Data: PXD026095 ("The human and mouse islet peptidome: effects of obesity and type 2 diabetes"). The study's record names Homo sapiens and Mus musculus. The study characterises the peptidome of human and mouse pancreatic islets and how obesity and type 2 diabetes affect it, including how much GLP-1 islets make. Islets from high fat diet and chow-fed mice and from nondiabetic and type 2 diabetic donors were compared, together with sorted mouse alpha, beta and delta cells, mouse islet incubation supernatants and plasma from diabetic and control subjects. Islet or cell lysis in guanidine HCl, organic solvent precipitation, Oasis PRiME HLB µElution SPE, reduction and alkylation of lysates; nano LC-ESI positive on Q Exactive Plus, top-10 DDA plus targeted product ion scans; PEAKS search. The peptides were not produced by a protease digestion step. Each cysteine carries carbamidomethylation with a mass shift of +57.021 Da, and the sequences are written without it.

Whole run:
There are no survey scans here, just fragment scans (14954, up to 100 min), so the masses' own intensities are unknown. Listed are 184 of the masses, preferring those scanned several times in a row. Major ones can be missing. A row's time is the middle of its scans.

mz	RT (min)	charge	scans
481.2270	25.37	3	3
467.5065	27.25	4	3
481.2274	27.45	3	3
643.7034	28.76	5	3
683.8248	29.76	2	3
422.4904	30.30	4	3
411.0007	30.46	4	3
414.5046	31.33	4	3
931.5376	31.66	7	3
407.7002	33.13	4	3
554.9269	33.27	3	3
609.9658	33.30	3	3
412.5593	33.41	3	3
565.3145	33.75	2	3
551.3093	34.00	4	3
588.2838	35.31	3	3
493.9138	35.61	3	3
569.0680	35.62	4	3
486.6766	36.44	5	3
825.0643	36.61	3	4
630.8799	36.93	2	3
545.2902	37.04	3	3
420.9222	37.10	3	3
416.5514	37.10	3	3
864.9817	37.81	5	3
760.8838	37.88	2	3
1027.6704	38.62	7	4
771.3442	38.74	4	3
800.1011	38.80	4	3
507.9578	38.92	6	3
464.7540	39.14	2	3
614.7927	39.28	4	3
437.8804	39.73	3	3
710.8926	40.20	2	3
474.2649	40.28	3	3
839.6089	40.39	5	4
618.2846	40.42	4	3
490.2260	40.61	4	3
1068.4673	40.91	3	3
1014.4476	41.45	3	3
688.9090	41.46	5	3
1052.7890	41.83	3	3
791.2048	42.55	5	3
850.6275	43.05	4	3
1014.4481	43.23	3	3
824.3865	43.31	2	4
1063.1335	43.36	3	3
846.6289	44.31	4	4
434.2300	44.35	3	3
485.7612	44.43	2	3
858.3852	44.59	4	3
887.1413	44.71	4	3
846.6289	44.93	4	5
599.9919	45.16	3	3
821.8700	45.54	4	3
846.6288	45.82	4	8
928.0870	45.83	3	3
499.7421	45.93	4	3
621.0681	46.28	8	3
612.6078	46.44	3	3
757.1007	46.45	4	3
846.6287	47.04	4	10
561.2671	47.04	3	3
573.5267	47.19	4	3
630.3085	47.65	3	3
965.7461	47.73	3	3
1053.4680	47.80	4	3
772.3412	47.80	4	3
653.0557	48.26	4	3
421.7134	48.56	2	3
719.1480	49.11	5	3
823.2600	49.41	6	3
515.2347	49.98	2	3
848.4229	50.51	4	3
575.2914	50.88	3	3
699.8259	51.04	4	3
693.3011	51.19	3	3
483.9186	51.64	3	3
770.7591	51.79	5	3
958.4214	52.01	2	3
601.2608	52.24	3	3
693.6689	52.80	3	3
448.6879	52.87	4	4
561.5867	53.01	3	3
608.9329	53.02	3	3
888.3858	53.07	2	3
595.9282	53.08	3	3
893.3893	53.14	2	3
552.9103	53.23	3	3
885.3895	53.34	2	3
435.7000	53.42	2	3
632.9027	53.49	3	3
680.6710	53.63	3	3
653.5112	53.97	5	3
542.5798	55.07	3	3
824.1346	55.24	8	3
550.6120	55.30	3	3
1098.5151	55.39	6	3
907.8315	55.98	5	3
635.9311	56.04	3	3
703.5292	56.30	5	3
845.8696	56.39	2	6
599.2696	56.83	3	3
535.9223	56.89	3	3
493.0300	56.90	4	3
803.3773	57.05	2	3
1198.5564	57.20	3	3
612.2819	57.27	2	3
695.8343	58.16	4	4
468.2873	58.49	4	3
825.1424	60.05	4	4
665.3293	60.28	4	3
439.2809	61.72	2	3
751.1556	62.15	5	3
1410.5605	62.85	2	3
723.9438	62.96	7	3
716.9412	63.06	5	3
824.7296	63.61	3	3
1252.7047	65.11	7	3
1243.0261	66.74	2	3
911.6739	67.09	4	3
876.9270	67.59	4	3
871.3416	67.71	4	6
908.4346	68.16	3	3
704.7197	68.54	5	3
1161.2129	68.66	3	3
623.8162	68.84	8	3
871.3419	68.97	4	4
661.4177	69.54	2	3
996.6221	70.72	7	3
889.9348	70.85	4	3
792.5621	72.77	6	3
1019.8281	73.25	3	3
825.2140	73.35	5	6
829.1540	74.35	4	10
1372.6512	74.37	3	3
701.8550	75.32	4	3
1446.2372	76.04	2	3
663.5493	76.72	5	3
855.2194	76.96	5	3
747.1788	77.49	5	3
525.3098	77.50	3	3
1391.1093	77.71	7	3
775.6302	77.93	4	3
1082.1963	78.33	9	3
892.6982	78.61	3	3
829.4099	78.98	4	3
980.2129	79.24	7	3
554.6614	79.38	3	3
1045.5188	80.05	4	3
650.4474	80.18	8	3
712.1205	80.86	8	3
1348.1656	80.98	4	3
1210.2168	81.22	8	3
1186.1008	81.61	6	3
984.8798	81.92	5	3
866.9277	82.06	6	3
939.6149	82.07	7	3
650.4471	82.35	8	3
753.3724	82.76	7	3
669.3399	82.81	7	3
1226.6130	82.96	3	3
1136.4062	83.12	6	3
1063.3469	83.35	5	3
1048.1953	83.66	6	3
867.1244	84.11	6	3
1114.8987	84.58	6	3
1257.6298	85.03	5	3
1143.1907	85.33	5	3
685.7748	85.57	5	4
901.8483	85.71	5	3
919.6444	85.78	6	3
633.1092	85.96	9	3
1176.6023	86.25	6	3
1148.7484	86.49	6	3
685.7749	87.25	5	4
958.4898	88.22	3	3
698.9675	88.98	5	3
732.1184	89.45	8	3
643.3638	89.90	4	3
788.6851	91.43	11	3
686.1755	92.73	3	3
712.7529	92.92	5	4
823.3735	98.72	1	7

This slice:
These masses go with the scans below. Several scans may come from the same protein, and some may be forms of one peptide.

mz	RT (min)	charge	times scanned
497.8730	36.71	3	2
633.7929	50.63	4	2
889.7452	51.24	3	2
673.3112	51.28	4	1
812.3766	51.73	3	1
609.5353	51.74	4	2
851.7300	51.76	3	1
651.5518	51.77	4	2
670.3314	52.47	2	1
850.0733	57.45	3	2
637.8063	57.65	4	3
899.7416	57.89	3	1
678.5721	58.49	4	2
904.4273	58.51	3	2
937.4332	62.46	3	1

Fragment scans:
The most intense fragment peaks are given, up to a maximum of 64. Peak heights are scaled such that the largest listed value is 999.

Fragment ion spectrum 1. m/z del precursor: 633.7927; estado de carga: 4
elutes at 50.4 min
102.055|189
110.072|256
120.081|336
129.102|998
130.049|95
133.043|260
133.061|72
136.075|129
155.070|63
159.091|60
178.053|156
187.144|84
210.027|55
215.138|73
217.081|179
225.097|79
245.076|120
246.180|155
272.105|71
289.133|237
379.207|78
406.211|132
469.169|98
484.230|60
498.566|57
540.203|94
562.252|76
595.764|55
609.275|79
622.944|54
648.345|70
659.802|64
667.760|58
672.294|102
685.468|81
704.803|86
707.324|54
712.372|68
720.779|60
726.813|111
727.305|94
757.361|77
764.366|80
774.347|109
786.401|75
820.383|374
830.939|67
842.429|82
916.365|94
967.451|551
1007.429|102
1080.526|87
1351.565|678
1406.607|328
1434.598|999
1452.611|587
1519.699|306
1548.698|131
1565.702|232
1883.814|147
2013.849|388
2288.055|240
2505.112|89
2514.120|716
Peak labels: 102.055 E immonium | 110.072 H immonium | 120.081 F immonium | 133.043 C(cam) immonium | 187.144 int(TL-CO) | 215.138 int(TL) | 217.081 a2 | 225.097 int(SH) | 245.076 b2 | 246.180 y2 | 289.133 int(CK) | 406.211 y3 | 469.169 b4 | 484.230 y8^2 | 540.203 b5 | 648.345 y5 | 726.813 b13^2 | 774.347 b14-H2O^2 | 820.383 y7 | 967.451 y8 | 1007.429 b18^2 | 1080.526 y9 | 1351.565 b12 | 1434.598 b13-H2O | 1452.611 b13 | 1565.702 b14 | 2013.849 b18 | 2288.055 y20
Assignment: DESHAGCEKSLHTLFGDELCKV
Reliability: 99%
From: Albumin (ALB, P02769, Bos taurus), a common contaminant

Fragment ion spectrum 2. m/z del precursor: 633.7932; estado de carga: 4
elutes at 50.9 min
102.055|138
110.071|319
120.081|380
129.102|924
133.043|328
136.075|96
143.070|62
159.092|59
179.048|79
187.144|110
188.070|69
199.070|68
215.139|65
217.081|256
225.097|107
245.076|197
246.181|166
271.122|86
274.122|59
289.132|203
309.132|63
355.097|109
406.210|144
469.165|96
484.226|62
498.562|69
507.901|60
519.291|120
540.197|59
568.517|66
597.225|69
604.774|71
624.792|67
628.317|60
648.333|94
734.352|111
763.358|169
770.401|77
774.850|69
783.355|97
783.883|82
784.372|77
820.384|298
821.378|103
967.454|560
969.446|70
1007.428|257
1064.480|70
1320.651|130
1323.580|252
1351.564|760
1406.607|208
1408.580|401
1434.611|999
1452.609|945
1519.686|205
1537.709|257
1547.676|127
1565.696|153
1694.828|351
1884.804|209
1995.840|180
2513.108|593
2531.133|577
Same precursor as scan 1. The peaks in common include scan 1's b14, b18^2, y2, y3, y5, y7, y8 and y8^2.
Peak labels: 102.055 E immonium | 110.071 H immonium | 120.081 F immonium | 133.043 C(cam) immonium | 187.144 int(TL-CO) | 215.139 int(TL) | 217.081 a2 | 225.097 int(SH) | 245.076 b2 | 246.181 y2 | 274.122 int(LC) | 289.132 int(CK) | 406.210 y3 | 469.165 b4 | 484.226 y8^2 | 519.291 y4 | 540.197 b5 | 597.225 b6 | 648.333 y5 | 734.352 y19^3 | 763.358 y6 | 783.355 b14^2 | 820.384 y7 | 967.454 y8 | 1007.428 b18^2 | 1351.564 b12 | 1434.611 b13-H2O | 1452.609 b13 | 1537.709 a14 | 1547.676 b14-H2O | 1565.696 b14 | 1884.804 b17 | 1995.840 b18-H2O
Assignment: DESHAGCEKSLHTLFGDELCKV
Reliability: 99%
From: Albumin (ALB, P02769, Bos taurus), a common contaminant

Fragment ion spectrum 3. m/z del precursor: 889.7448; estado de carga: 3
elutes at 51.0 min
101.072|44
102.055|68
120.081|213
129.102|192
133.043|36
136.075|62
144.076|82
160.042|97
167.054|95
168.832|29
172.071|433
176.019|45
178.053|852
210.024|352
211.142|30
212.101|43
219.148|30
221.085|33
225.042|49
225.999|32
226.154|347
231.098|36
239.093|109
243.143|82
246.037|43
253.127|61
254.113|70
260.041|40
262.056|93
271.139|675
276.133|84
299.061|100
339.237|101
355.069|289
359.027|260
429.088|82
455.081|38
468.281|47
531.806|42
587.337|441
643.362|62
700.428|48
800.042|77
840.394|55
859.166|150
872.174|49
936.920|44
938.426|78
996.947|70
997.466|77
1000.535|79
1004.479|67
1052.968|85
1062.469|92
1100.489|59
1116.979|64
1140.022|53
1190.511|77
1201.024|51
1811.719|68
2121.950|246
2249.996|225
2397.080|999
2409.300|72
Peak labels: 101.072 Q immonium | 102.055 y1-H2O | 120.081 F immonium | 133.043 C(cam) immonium | 144.076 a2 | 172.071 b2 | 211.142 int(LP) | 226.154 int(PK) | 231.098 y2-H2O | 243.143 a3 | 253.127 b3-H2O | 254.113 b3-NH3 | 271.139 b3 | 276.133 int(FQ) | 339.237 int(LPK) | 468.281 int(PKIE) | 587.337 y5 | 1052.968 y18-NH3^2 | 2121.950 y18 | 2249.996 y19 | 2397.080 y20
Assignment: NGVFQECCQAEDKGACLLPKIET
Reliability: 90%
From: Albumin (ALB, P02769, Bos taurus), a common contaminant

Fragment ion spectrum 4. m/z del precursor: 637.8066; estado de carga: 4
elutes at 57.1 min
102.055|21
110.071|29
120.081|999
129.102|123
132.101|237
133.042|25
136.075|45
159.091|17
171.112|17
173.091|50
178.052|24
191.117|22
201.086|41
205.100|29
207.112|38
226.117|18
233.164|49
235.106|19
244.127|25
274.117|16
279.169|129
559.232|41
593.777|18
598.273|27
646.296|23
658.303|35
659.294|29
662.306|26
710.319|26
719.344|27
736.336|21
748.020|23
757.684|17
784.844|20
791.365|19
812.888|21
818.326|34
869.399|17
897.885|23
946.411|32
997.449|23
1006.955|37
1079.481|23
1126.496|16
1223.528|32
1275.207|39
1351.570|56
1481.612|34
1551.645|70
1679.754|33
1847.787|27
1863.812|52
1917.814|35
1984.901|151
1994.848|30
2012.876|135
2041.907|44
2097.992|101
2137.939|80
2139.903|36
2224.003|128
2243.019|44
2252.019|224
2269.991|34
Peak labels: 102.055 E immonium | 120.081 F immonium | 132.101 y1 | 133.042 C(cam) immonium | 136.075 Y immonium | 171.112 int(LG) | 173.091 a2 | 201.086 b2 | 207.112 int(SF-CO) | 235.106 int(SF) | 244.127 int(DK) | 279.169 y2 | 559.232 b5 | 658.303 b6 | 818.326 b7 | 897.885 b15^2 | 946.411 b8 | 1006.955 b17^2 | 1126.496 b20-H2O^2 | 1223.528 b10 | 1351.570 b11 | 1551.645 b13 | 1679.754 b14 | 1847.787 b16-H2O | 1984.901 a17 | 1994.848 b17-H2O | 2012.876 b17 | 2252.019 b20-H2O | 2269.991 b20
Assignment: AEDKDVCKNYQEAKDAFLGSFL
Reliability: 99%
From: Albumin (ALB, P02769, Bos taurus), a common contaminant

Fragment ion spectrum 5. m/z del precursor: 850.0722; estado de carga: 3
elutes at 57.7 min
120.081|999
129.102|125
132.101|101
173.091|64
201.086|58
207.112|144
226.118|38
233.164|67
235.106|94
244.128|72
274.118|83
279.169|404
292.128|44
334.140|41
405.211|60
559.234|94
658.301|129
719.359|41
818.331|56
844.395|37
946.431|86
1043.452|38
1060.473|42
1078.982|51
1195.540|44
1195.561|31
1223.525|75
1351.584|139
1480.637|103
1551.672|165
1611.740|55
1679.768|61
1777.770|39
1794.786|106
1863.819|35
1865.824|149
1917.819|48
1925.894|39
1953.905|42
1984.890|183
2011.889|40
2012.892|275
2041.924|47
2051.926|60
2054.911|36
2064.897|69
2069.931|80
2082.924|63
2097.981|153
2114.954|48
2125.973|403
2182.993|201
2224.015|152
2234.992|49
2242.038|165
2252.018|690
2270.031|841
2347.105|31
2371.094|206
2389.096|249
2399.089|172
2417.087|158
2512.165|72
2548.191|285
Same neutral mass as scan 4, at another charge. The peaks in common include scan 4's b10, b11, b13, b14, b17, b20, y1 and y2.
Peak labels: 120.081 F immonium | 132.101 y1 | 173.091 a2 | 201.086 b2 | 207.112 int(SF-CO) | 235.106 int(SF) | 244.128 int(DK) | 279.169 y2 | 292.128 int(YQ) | 334.140 int(DAF) | 405.211 y4-H2O | 559.234 b5 | 658.301 b6 | 818.331 b7 | 844.395 prec-NH3^3 | 946.431 b8 | 1043.452 b9-NH3 | 1060.473 b9 | 1195.540 a10 | 1223.525 b10 | 1351.584 b11 | 1480.637 b12 | 1551.672 b13 | 1679.768 b14 | 1777.770 b15-NH3 | 1794.786 b15 | 1865.824 b16 | 1984.890 a17 | 2012.892 b17 | 2097.981 a18 | 2125.973 b18 | 2182.993 b19 | 2242.038 a20 | 2252.018 b20-H2O | 2270.031 b20 | 2389.096 a21 | 2399.089 b21-H2O | 2417.087 b21 | 2548.191 prec
Assignment: AEDKDVCKNYQEAKDAFLGSFL
Reliability: 99%
From: Albumin (ALB, P02769, Bos taurus), a common contaminant

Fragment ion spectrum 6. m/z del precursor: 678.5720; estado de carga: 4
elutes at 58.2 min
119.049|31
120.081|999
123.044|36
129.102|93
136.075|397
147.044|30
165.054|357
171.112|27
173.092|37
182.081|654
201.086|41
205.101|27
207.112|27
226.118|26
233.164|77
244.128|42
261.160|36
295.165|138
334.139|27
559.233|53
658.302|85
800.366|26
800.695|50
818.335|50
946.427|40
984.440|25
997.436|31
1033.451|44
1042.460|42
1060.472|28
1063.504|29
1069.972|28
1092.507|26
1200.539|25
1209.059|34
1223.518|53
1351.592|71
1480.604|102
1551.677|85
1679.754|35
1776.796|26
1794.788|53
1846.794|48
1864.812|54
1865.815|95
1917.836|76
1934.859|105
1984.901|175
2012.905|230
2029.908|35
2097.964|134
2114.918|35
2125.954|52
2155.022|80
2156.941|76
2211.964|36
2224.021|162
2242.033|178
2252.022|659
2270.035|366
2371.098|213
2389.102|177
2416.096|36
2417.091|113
Against scan 4, the neutral mass is about 163.06 Da heavier. The peaks in common include scan 4's b7, b8, b10, b11, b13, b14, b17 and b20. Moved by the same mass: that scan's y1 to 295.165 (y2 here).
Peak labels: 120.081 F immonium | 136.075 Y immonium | 171.112 int(LG) | 173.092 a2 | 182.081 y1 | 201.086 b2 | 233.164 int(FL-CO) | 244.128 int(DK) | 261.160 int(FL) | 295.165 y2 | 334.139 int(DAF) | 559.233 b5 | 658.302 b6 | 818.335 b7 | 946.427 b8 | 1042.460 b9-H2O | 1060.472 b9 | 1063.504 b18^2 | 1200.539 b21-NH3^2 | 1209.059 b21^2 | 1223.518 b10 | 1351.592 b11 | 1551.677 b13 | 1679.754 b14 | 1776.796 b15-H2O | 1794.788 b15 | 1865.815 b16 | 1984.901 a17 | 2012.905 b17 | 2125.954 b18 | 2242.033 a20 | 2252.022 b20-H2O | 2270.035 b20 | 2389.102 a21 | 2417.091 b21
Assignment: AEDKDVCKNYQEAKDAFLGSFLY
Reliability: 99%
From: Albumin (ALB, P02769, Bos taurus), a common contaminant

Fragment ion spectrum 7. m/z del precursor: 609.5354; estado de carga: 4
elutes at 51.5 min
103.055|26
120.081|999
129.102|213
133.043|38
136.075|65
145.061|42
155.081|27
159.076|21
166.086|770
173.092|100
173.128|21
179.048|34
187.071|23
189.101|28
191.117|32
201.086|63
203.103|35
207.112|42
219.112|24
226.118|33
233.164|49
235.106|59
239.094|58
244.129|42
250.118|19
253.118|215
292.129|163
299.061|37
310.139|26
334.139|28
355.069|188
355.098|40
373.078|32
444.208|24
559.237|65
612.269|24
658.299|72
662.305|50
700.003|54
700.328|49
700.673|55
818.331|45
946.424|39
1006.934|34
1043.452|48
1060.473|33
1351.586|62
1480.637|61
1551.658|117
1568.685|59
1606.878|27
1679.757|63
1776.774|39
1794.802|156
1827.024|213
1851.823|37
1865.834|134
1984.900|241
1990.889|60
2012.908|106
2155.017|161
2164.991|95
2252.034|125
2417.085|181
Against scan 5, this peptide measures about 113.08 Da lighter. Shared peaks include that scan's b9, b11, b12, b13, b14, b15, b16 and b17. Moved by the same mass: that scan's y2 to 166.086 (y1 here).
Peak labels: 120.081 F immonium | 133.043 C(cam) immonium | 136.075 Y immonium | 145.061 int(GS) | 159.076 int(DA-CO) | 166.086 y1 | 173.092 a2 | 187.071 int(DA) | 191.117 int(AF-CO) | 201.086 b2 | 219.112 int(AF) | 235.106 y2-H2O | 244.129 int(DK) | 253.118 y2 | 292.129 y3-H2O | 310.139 y3 | 334.139 int(DAF) | 444.208 b4 | 559.237 b5 | 612.269 b10^2 | 658.299 b6 | 818.331 b7 | 946.424 b8 | 1043.452 b9-NH3 | 1060.473 b9 | 1351.586 b11 | 1480.637 b12 | 1551.658 b13 | 1679.757 b14 | 1776.774 b15-H2O | 1794.802 b15 | 1865.834 b16 | 1984.900 a17 | 2012.908 b17 | 2164.991 b19-H2O | 2252.034 b20-H2O
Assignment: AEDKDVCKNYQEAKDAFLGSF
Reliability: 99%
From: Albumin (ALB, P02769, Bos taurus), a common contaminant

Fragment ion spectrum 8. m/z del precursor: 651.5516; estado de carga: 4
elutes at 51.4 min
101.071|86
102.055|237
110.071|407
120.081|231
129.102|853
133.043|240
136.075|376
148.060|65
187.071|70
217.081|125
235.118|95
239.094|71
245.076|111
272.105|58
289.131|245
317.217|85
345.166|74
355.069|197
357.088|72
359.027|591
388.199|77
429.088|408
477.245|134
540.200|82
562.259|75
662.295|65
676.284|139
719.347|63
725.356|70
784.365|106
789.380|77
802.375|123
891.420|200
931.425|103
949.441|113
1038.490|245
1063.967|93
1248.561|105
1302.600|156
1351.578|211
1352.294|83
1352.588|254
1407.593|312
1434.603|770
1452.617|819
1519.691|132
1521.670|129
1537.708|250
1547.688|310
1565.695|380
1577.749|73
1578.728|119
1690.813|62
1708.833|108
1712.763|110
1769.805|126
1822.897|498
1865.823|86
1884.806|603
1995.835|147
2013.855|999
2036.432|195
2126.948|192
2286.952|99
Against scan 2, the neutral mass is about 71.03 Da heavier. Recurring here: scan 2's b2, b5, b12, b13, b14 and b17. Shifted by that mass: scan 2's y2 to 317.217 (y3 here), y3 to 477.245 (y4 here), y7 to 891.420 (y8 here), y8 to 1038.490 (y9 here).
Peak labels: 102.055 E immonium | 110.071 H immonium | 120.081 F immonium | 133.043 C(cam) immonium | 217.081 a2 | 245.076 b2 | 289.131 int(CK) | 317.217 y3 | 388.199 int(CKV) | 477.245 y4 | 540.200 b5 | 676.284 b12^2 | 891.420 y8 | 1038.490 y9 | 1063.967 b19^2 | 1248.561 b22-H2O^2 | 1351.578 b12 | 1352.588 b12 M+1 | 1434.603 b13-H2O | 1452.617 b13 | 1537.708 a14 | 1547.688 b14-H2O | 1565.695 b14 | 1712.763 b15 | 1769.805 b16 | 1884.806 b17 | 1995.835 b18-H2O | 2013.855 b18 | 2126.948 b19 | 2286.952 b20
Assignment: DESHAGCEKSLHTLFGDELCKVA
Reliability: 99%
From: Albumin (ALB, P02769, Bos taurus), a common contaminant

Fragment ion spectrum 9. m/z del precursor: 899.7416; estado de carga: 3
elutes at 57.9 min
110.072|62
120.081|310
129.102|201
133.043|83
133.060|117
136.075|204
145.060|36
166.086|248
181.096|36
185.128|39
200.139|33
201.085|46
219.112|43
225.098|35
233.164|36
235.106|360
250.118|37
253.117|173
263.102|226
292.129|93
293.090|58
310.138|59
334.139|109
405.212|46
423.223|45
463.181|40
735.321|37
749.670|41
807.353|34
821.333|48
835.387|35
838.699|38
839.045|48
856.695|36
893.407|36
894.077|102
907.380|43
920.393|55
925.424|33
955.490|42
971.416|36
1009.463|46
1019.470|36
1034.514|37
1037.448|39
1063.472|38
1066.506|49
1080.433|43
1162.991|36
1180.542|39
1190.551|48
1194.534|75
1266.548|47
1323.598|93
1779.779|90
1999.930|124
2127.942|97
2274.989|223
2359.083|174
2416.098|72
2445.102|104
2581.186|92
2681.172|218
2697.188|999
Relative to scan 7, the neutral mass is about 262.09 Da heavier. The peaks in common include scan 7's y1, y2 and y3. Moved by the same mass: that scan's b2 to 463.181 (b4 here), b5 to 821.333 (b7 here), b6 to 920.393 (b8 here), b7 to 1080.433 (b9 here), b16 to 2127.942 (b18 here).
Peak labels: 120.081 F immonium | 133.043 C(cam) immonium | 136.075 Y immonium | 145.060 int(GS) | 166.086 y1 | 200.139 int(AK) | 201.085 int(AE) | 219.112 int(FA) | 235.106 a2 | 253.117 y2 | 263.102 b2 | 292.129 y3-H2O | 310.138 y3 | 334.139 b3 | 405.212 y4-H2O | 423.223 y4 | 463.181 b4 | 807.353 b13^2 | 821.333 b7 | 894.077 prec-NH3^3 | 907.380 b15^2 | 920.393 b8 | 955.490 y9 | 1066.506 y10-H2O | 1080.433 b9 | 1194.534 b20^2 | 1266.548 b22^2 | 2127.942 b18 | 2274.989 b19 | 2445.102 b21
Assignment: DFAEDKDVCKNYQEAKDAFLGSF
Reliability: 99%
From: Albumin (ALB, P02769, Bos taurus), a common contaminant

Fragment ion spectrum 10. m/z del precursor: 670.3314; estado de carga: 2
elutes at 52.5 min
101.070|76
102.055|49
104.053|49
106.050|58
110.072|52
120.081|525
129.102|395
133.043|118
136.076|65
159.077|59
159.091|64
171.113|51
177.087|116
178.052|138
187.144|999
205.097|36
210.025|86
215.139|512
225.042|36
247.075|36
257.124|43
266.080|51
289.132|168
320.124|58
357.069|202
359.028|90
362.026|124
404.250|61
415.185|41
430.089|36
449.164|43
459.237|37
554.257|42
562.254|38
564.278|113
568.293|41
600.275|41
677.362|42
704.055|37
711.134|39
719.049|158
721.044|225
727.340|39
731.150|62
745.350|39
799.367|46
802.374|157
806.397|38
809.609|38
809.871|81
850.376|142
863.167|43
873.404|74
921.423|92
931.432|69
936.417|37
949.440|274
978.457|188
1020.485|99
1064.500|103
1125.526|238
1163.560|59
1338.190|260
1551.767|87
Peak labels: 102.055 E immonium | 106.050 y1 | 120.081 F immonium | 133.043 C(cam) immonium | 159.077 y2-H2O | 171.113 int(VA) | 177.087 y2 | 187.144 a2 | 205.097 int(FG) | 215.139 b2 | 289.132 int(CK) | 320.124 int(FGD) | 404.250 y4 | 449.164 int(FGDE) | 459.237 int(CKVA) | 554.257 y10-H2O^2 | 564.278 y5 | 677.362 y6 | 806.397 y7 | 921.423 y8 | 936.417 b8 | 978.457 y9 | 1064.500 b9 | 1125.526 y10 | 1163.560 b10
Assignment: TLFGDELCKVAS
Reliability: 99%
From: Albumin (ALB, P02769, Bos taurus), a common contaminant

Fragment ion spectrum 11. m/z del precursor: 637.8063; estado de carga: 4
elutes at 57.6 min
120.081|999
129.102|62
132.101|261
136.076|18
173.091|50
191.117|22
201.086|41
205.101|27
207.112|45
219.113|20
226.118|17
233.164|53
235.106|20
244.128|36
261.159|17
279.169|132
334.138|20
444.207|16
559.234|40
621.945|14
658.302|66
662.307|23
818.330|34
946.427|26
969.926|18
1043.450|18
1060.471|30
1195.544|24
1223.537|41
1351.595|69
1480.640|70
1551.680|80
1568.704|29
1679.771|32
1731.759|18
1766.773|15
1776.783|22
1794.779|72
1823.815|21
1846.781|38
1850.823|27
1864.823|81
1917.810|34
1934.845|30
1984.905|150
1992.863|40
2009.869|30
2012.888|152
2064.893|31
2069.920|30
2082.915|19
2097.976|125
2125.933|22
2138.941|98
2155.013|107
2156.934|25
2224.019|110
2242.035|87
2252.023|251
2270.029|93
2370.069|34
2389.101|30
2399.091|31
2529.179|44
Same precursor as scan 4. Recurring here: scan 4's b8, b10, b11, b14, b17, b20, y1 and y2.
Peak labels: 120.081 F immonium | 132.101 y1 | 136.076 Y immonium | 173.091 a2 | 191.117 int(AF-CO) | 201.086 b2 | 207.112 int(SF-CO) | 219.113 int(AF) | 235.106 int(SF) | 244.128 int(DK) | 261.159 y2-H2O | 279.169 y2 | 334.138 int(DAF) | 444.207 b4 | 559.234 b5 | 658.302 b6 | 818.330 b7 | 946.427 b8 | 1043.450 b9-NH3 | 1060.471 b9 | 1195.544 a10 | 1223.537 b10 | 1351.595 b11 | 1480.640 b12 | 1551.680 b13 | 1679.771 b14 | 1776.783 b15-H2O | 1794.779 b15 | 1984.905 a17 | 2012.888 b17 | 2242.035 a20 | 2252.023 b20-H2O | 2270.029 b20 | 2399.091 b21-H2O
Assignment: AEDKDVCKNYQEAKDAFLGSFL
Reliability: 99%
From: Albumin (ALB, P02769, Bos taurus), a common contaminant

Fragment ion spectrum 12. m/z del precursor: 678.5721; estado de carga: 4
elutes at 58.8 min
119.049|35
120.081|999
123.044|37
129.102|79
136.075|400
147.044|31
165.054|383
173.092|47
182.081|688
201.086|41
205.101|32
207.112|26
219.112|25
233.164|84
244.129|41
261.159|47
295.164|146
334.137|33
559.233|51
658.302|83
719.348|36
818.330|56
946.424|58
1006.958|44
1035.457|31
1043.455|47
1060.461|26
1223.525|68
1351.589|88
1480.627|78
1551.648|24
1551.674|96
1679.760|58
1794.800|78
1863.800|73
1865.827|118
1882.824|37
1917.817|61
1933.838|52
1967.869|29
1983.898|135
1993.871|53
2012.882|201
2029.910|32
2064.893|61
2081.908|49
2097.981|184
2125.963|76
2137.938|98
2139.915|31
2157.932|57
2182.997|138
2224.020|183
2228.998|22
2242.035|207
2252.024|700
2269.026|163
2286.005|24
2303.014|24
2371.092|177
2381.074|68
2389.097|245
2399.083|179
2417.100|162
The same precursor as scan 6. Recurring here: that scan's b14, b15, b16, b17, b18, b21, y1 and y2.
Peak labels: 120.081 F immonium | 136.075 Y immonium | 173.092 a2 | 182.081 y1 | 201.086 b2 | 219.112 int(AF) | 233.164 int(FL-CO) | 244.129 int(DK) | 261.159 int(FL) | 295.164 y2 | 334.137 int(DAF) | 559.233 b5 | 658.302 b6 | 818.330 b7 | 946.424 b8 | 1006.958 b17^2 | 1060.461 b9 | 1223.525 b10 | 1351.589 b11 | 1480.627 b12 | 1551.674 b13 | 1679.760 b14 | 1794.800 b15 | 1865.827 b16 | 2012.882 b17 | 2097.981 a18 | 2125.963 b18 | 2182.997 b19 | 2252.024 b20-H2O | 2389.097 a21 | 2399.083 b21-H2O | 2417.100 b21
Assignment: AEDKDVCKNYQEAKDAFLGSFLY
Reliability: 99%
From: Albumin (ALB, P02769, Bos taurus), a common contaminant

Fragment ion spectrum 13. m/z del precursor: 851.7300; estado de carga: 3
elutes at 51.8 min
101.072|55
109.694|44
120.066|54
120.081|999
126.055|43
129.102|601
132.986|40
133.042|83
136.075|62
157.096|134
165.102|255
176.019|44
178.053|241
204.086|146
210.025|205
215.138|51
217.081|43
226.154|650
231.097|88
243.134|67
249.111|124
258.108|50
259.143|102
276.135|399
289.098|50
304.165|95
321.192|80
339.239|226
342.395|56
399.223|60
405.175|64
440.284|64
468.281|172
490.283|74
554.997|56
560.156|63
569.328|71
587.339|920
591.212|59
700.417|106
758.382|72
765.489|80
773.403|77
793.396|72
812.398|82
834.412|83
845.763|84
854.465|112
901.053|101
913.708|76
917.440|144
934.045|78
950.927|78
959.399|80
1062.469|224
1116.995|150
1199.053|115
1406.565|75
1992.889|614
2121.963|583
Against scan 3, the neutral mass is about 114.04 Da lighter. Shared peaks include scan 3's y5 and y18. Shifted by that mass: scan 3's b3 to 157.096 (b2 here).
Peak labels: 101.072 Q immonium | 120.066 y1 | 120.081 F immonium | 129.102 a2 | 133.042 C(cam) immonium | 157.096 b2 | 215.138 int(IE-CO) | 226.154 int(PK) | 231.097 y2-H2O | 243.134 int(IE) | 249.111 y2 | 258.108 int(QE) | 276.135 int(FQ) | 289.098 int(CQ) | 304.165 b3 | 339.239 int(LPK) | 405.175 int(FQE) | 468.281 int(PKIE) | 490.283 y4 | 569.328 y5-H2O | 587.339 y5 | 700.417 y6 | 1116.995 y19-NH3^2 | 1199.053 y20^2 | 1992.889 y17 | 2121.963 y18
Assignment: GVFQECCQAEDKGACLLPKIET
Reliability: 90%
From: Albumin (ALB, P02769, Bos taurus), a common contaminant

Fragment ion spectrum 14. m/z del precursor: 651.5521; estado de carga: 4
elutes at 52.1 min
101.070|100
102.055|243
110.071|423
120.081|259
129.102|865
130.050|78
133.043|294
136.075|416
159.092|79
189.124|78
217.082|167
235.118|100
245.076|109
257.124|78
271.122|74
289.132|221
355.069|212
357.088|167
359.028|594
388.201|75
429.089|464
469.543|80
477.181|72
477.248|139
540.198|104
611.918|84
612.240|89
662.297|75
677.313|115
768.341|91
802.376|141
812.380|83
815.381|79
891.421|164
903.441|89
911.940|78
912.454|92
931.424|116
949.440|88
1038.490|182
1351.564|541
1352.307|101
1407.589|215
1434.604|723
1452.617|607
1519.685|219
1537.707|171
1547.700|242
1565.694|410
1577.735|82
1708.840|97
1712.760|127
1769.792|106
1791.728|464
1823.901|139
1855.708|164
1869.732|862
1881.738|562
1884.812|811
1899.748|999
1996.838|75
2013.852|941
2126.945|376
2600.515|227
Same precursor as scan 8. Shared peaks include that scan's b15, b16, b17, b18, b19, y4, y8 and y9.
Peak labels: 102.055 E immonium | 110.071 H immonium | 120.081 F immonium | 133.043 C(cam) immonium | 189.124 y2 | 217.082 a2 | 245.076 b2 | 289.132 int(CK) | 388.201 int(CKV) | 477.248 y4 | 540.198 b5 | 891.421 y8 | 1038.490 y9 | 1351.564 b12 | 1434.604 b13-H2O | 1452.617 b13 | 1537.707 a14 | 1547.700 b14-H2O | 1565.694 b14 | 1712.760 b15 | 1769.792 b16 | 1884.812 b17 | 1996.838 b18-NH3 | 2013.852 b18 | 2126.945 b19
Assignment: DESHAGCEKSLHTLFGDELCKVA
Reliability: 99%
From: Albumin (ALB, P02769, Bos taurus), a common contaminant

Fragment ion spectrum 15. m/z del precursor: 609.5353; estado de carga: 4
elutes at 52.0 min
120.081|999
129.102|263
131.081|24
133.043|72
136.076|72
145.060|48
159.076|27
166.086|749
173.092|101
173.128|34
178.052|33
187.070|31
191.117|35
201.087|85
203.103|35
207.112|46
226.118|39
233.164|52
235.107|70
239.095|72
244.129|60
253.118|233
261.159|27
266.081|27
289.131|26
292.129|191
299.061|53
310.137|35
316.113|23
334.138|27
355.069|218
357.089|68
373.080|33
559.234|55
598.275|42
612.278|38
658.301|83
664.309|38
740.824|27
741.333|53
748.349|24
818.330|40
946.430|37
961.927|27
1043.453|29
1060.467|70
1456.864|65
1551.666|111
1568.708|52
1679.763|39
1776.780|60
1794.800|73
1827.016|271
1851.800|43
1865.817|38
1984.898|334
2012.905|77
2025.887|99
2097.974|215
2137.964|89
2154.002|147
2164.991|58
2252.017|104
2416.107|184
The same precursor as scan 7. Recurring here: scan 7's b13, b14, b15, b16, b17, y1, y2 and y3.
Peak labels: 120.081 F immonium | 133.043 C(cam) immonium | 136.076 Y immonium | 145.060 int(GS) | 159.076 int(DA-CO) | 166.086 y1 | 173.092 a2 | 187.070 int(DA) | 201.087 b2 | 233.164 int(FL-CO) | 235.107 y2-H2O | 244.129 int(DK) | 253.118 y2 | 261.159 int(FL) | 289.131 int(CK) | 292.129 y3-H2O | 310.137 y3 | 316.113 b3 | 334.138 int(DAF) | 559.234 b5 | 598.275 y11-NH3^2 | 612.278 b10^2 | 658.301 b6 | 740.824 b12^2 | 818.330 b7 | 946.430 b8 | 1043.453 b9-NH3 | 1060.467 b9 | 1551.666 b13 | 1679.763 b14 | 1776.780 b15-H2O | 1794.800 b15 | 1865.817 b16 | 1984.898 a17 | 2012.905 b17 | 2164.991 b19-H2O | 2252.017 b20-H2O
Assignment: AEDKDVCKNYQEAKDAFLGSF
Reliability: 99%
From: Albumin (ALB, P02769, Bos taurus), a common contaminant

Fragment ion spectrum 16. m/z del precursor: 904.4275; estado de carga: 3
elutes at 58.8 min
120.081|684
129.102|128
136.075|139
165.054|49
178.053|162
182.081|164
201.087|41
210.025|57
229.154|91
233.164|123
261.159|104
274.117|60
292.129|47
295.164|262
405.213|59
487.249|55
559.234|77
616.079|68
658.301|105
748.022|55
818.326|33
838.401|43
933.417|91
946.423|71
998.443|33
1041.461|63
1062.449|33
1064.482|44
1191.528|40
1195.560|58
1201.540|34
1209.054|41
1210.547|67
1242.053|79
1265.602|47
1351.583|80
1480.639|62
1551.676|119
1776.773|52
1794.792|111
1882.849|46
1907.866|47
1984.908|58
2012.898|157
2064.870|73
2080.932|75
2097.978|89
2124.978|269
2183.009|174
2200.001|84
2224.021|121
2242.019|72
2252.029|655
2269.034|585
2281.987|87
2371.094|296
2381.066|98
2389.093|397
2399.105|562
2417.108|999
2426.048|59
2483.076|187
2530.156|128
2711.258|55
Same neutral mass as scan 12, in a different charge state and at about the same time. The peaks in common include that scan's b12, b13, b15, b17, b19, b21, y1 and y2.
Peak labels: 120.081 F immonium | 136.075 Y immonium | 182.081 y1 | 201.087 b2 | 233.164 int(FL-CO) | 261.159 int(FL) | 292.129 int(YQ) | 295.164 y2 | 405.213 int(FLGS) | 559.234 b5 | 658.301 b6 | 818.326 b7 | 933.417 b16^2 | 946.423 b8 | 998.443 b17-NH3^2 | 1209.054 b21^2 | 1265.602 b22^2 | 1351.583 b11 | 1480.639 b12 | 1551.676 b13 | 1776.773 b15-H2O | 1794.792 b15 | 1984.908 a17 | 2012.898 b17 | 2183.009 b19 | 2252.029 b20-H2O | 2389.093 a21 | 2399.105 b21-H2O | 2417.108 b21 | 2530.156 b22 | 2711.258 prec
Assignment: AEDKDVCKNYQEAKDAFLGSFLY
Reliability: 99%
From: Albumin (ALB, P02769, Bos taurus), a common contaminant

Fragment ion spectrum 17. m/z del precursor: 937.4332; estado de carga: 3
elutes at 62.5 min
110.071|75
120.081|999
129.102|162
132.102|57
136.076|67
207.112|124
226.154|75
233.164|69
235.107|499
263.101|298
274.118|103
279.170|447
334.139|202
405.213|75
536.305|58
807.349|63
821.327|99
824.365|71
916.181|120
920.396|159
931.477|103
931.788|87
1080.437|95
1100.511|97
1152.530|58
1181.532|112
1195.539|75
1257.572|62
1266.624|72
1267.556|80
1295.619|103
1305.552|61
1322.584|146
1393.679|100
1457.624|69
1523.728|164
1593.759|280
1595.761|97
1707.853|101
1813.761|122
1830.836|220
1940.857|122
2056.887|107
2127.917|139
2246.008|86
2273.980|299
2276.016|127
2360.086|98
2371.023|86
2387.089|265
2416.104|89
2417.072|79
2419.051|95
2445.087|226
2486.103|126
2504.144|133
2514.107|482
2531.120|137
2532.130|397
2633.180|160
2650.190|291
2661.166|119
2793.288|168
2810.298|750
Relative to scan 9, this peptide measures about 113.07 Da heavier. The peaks in common include that scan's b2, b3, b7, b8, b9, b13^2, b18 and b21. Shifted by that mass: that scan's y4 to 536.305 (y5 here).
Peak labels: 120.081 F immonium | 132.102 y1 | 136.076 Y immonium | 235.107 a2 | 263.101 b2 | 279.170 y2 | 334.139 b3 | 405.213 y4-H2O | 536.305 y5 | 807.349 b13^2 | 821.327 b7 | 920.396 b8 | 1080.437 b9 | 1257.572 b22-H2O^2 | 1305.552 b11-NH3 | 1322.584 b11 | 1813.761 b15 | 2056.887 b17 | 2127.917 b18 | 2371.023 b20-NH3 | 2445.087 b21 | 2504.144 a22 | 2514.107 b22-H2O | 2532.130 b22 | 2661.166 b23-H2O | 2810.298 prec
Assignment: DFAEDKDVCKNYQEAKDAFLGSFL
Reliability: 99%
From: Albumin (ALB, P02769, Bos taurus), a common contaminant

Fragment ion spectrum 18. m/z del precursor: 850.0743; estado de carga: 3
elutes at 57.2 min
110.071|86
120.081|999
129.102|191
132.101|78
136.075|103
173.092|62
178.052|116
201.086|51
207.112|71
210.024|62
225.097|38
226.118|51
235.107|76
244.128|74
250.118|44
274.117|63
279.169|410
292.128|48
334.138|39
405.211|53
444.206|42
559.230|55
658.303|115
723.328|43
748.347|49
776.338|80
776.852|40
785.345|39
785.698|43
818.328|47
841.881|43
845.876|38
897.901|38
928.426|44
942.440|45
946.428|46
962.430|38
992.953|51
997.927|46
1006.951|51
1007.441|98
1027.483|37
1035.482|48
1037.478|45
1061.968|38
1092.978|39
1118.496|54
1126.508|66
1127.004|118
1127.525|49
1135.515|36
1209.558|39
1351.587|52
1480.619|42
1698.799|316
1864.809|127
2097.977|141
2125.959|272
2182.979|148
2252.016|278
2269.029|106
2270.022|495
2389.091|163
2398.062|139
Same neutral mass as scan 4, at another charge and at about the same time. Recurring here: scan 4's b7, b8, b11, b15^2, b17^2, b20, y1 and y2.
Peak labels: 120.081 F immonium | 132.101 y1 | 136.075 Y immonium | 173.092 a2 | 201.086 b2 | 207.112 int(SF-CO) | 235.107 int(SF) | 244.128 int(DK) | 279.169 y2 | 292.128 int(YQ) | 334.138 int(DAF) | 405.211 y4-H2O | 444.206 b4 | 559.230 b5 | 658.303 b6 | 776.338 b13^2 | 818.328 b7 | 897.901 b15^2 | 928.426 b8-H2O | 946.428 b8 | 1006.951 b17^2 | 1126.508 b20-H2O^2 | 1127.004 b20-NH3^2 | 1135.515 b20^2 | 1351.587 b11 | 1480.619 b12 | 2097.977 a18 | 2125.959 b18 | 2182.979 b19 | 2252.016 b20-H2O | 2270.022 b20
Assignment: AEDKDVCKNYQEAKDAFLGSFL
Reliability: 99%
From: Albumin (ALB, P02769, Bos taurus), a common contaminant

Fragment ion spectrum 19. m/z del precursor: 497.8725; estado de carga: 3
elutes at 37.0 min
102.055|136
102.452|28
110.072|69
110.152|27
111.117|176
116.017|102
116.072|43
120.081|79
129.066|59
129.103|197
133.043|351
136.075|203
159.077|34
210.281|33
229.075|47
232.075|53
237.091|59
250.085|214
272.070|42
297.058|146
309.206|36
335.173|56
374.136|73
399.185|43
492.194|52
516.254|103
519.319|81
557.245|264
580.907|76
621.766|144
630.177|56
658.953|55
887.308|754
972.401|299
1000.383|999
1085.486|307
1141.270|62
Peak labels: 102.055 E immonium | 110.072 H immonium | 133.043 C(cam) immonium | 232.075 y2-H2O | 250.085 y2 | 492.194 prec-NH3^3 | 557.245 b9^2 | 621.766 b10^2 | 887.308 b7 | 972.401 a8 | 1000.383 b8
Assignment: KECCHGDLLECA
Reliability: 90%
From: Albumin (ALB, P02769, Bos taurus), a common contaminant

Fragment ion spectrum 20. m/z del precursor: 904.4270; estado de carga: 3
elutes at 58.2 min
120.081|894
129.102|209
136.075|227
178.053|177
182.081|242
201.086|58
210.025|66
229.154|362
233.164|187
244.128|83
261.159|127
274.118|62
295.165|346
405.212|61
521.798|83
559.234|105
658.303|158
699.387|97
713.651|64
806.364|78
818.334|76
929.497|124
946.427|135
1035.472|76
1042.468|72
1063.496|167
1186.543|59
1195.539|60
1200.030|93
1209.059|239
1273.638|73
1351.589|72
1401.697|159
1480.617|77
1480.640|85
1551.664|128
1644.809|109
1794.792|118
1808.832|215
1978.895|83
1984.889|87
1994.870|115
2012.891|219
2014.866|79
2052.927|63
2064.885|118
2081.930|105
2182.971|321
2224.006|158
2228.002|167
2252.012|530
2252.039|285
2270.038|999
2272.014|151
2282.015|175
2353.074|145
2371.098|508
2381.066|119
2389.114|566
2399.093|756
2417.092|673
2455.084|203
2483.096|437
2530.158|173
The same neutral mass as scan 12, at another charge. Shared peaks include scan 12's b11, b12, b13, b15, b17, b21, y1 and y2.
Peak labels: 120.081 F immonium | 136.075 Y immonium | 182.081 y1 | 201.086 b2 | 233.164 int(FL-CO) | 244.128 int(DK) | 261.159 int(FL) | 295.165 y2 | 405.212 int(FLGS) | 559.234 b5 | 658.303 b6 | 818.334 b7 | 946.427 b8 | 1042.468 b9-H2O | 1063.496 b18^2 | 1209.059 b21^2 | 1351.589 b11 | 1480.640 b12 | 1551.664 b13 | 1794.792 b15 | 1984.889 a17 | 1994.870 b17-H2O | 2012.891 b17 | 2252.039 b20-H2O | 2270.038 b20 | 2389.114 a21 | 2399.093 b21-H2O | 2417.092 b21
Assignment: AEDKDVCKNYQEAKDAFLGSFLY
Reliability: 99%
From: Albumin (ALB, P02769, Bos taurus), a common contaminant

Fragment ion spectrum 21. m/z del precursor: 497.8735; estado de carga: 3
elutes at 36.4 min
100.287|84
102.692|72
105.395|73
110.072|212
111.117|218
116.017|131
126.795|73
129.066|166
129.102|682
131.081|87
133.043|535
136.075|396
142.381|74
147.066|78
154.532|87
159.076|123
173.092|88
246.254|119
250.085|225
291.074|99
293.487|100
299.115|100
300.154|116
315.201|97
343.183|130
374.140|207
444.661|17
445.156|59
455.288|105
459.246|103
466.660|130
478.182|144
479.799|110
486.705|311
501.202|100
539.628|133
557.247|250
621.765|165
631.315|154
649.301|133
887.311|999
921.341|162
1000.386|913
Same precursor as scan 19. The peaks in common include that scan's b7, b9^2, b10^2 and y2.
Peak labels: 110.072 H immonium | 133.043 C(cam) immonium | 250.085 y2 | 557.247 b9^2 | 621.765 b10^2 | 887.311 b7
Assignment: KECCHGDLLECA
Reliability: 90%
From: Albumin (ALB, P02769, Bos taurus), a common contaminant

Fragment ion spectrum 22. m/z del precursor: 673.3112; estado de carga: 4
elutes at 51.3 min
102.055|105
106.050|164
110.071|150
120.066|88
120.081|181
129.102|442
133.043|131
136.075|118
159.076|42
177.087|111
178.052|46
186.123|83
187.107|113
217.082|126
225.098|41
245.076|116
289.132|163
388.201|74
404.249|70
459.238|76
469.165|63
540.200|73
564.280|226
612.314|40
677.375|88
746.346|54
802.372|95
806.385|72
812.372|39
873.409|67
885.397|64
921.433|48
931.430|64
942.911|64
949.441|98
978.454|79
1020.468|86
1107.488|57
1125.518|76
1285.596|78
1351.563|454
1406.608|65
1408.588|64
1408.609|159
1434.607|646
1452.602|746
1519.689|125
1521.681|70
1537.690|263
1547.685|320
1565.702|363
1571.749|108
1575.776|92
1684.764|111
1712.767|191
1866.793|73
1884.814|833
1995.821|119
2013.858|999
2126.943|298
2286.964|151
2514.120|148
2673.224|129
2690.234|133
Relative to scan 14, the neutral mass is about 87.04 Da heavier. The peaks in common include scan 14's b5, b12, b13, b14, b15, b17, b18 and b19. Moved by the same mass: that scan's y4 to 564.280 (y5 here), y8 to 978.454 (y9 here), y9 to 1125.518 (y10 here).
Peak labels: 102.055 E immonium | 106.050 y1 | 110.071 H immonium | 120.081 F immonium | 133.043 C(cam) immonium | 159.076 y2-H2O | 177.087 y2 | 217.082 a2 | 225.098 int(SH) | 245.076 b2 | 289.132 int(CK) | 388.201 int(CKV) | 404.249 y4 | 459.238 int(CKVA) | 469.165 b4 | 540.200 b5 | 564.280 y5 | 885.397 b16^2 | 921.433 y8 | 942.911 b17^2 | 978.454 y9 | 1125.518 y10 | 1351.563 b12 | 1434.607 b13-H2O | 1452.602 b13 | 1547.685 b14-H2O | 1565.702 b14 | 1684.764 a15 | 1712.767 b15 | 1866.793 b17-H2O | 1884.814 b17 | 2013.858 b18 | 2126.943 b19 | 2286.964 b20 | 2514.120 b22
Assignment: DESHAGCEKSLHTLFGDELCKVAS
Reliability: 99%
From: Albumin (ALB, P02769, Bos taurus), a common contaminant

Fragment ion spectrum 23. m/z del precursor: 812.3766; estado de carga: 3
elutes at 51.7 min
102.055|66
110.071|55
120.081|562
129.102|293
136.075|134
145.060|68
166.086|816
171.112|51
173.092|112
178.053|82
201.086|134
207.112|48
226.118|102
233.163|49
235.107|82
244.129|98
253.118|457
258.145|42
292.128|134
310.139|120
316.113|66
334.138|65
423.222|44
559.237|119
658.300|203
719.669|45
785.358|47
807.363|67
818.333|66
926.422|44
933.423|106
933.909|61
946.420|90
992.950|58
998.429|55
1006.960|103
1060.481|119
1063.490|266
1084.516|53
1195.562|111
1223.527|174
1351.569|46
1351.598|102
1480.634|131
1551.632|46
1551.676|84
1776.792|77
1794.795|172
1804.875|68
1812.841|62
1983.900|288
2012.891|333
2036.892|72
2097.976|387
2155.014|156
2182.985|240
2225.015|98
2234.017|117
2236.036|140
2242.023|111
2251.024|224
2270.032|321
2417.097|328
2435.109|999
The same neutral mass as scan 15, at another charge and at about the same time. Recurring here: that scan's b8, b9, b13, b15, b17, y1, y2 and y3.
Peak labels: 102.055 E immonium | 120.081 F immonium | 136.075 Y immonium | 145.060 int(GS) | 166.086 y1 | 171.112 int(LG) | 173.092 a2 | 201.086 b2 | 235.107 y2-H2O | 244.129 int(DK) | 253.118 y2 | 258.145 int(LGS) | 292.128 y3-H2O | 310.139 y3 | 316.113 b3 | 334.138 int(DAF) | 423.222 y4 | 559.237 b5 | 658.300 b6 | 818.333 b7 | 933.423 b16^2 | 946.420 b8 | 998.429 b17-NH3^2 | 1006.960 b17^2 | 1060.481 b9 | 1063.490 b18^2 | 1084.516 y10 | 1195.562 y11-NH3 | 1223.527 b10 | 1351.598 b11 | 1480.634 b12 | 1551.676 b13 | 1776.792 b15-H2O | 1794.795 b15 | 2012.891 b17 | 2155.014 a19 | 2182.985 b19 | 2270.032 b20 | 2435.109 prec
Assignment: AEDKDVCKNYQEAKDAFLGSF
Reliability: 99%
From: Albumin (ALB, P02769, Bos taurus), a common contaminant

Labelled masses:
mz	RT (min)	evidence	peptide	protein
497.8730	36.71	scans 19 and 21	KECCHGDLLECA	ALB of Bos taurus, a contaminant
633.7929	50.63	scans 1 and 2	DESHAGCEKSLHTLFGDELCKV	ALB of Bos taurus, a contaminant
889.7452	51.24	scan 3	NGVFQECCQAEDKGACLLPKIET	ALB of Bos taurus, a contaminant
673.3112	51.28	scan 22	DESHAGCEKSLHTLFGDELCKVAS	ALB of Bos taurus, a contaminant
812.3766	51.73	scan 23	AEDKDVCKNYQEAKDAFLGSF	ALB of Bos taurus, a contaminant
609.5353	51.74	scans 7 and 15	AEDKDVCKNYQEAKDAFLGSF	ALB of Bos taurus, a contaminant
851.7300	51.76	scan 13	GVFQECCQAEDKGACLLPKIET	ALB of Bos taurus, a contaminant
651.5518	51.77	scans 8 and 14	DESHAGCEKSLHTLFGDELCKVA	ALB of Bos taurus, a contaminant
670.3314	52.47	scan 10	TLFGDELCKVAS	ALB of Bos taurus, a contaminant
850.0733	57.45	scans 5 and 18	AEDKDVCKNYQEAKDAFLGSFL	ALB of Bos taurus, a contaminant
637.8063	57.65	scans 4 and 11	AEDKDVCKNYQEAKDAFLGSFL	ALB of Bos taurus, a contaminant
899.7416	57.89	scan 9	DFAEDKDVCKNYQEAKDAFLGSF	ALB of Bos taurus, a contaminant
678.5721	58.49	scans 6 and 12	AEDKDVCKNYQEAKDAFLGSFLY	ALB of Bos taurus, a contaminant
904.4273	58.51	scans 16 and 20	AEDKDVCKNYQEAKDAFLGSFLY	ALB of Bos taurus, a contaminant
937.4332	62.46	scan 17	DFAEDKDVCKNYQEAKDAFLGSFL	ALB of Bos taurus, a contaminant

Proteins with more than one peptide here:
- Scans 1, 2, 3, 4, 5, 6, 7, 8, 9, 10, 11, 12, 13, 14, 15, 16, 17, 18, 19, 20, 21, 22 and 23: 12 peptides of Albumin (ALB, P02769, Bos taurus), a common contaminant. These scans cover residues 80-103, 185-207, 266-277 and 331-355 of its 607 residues.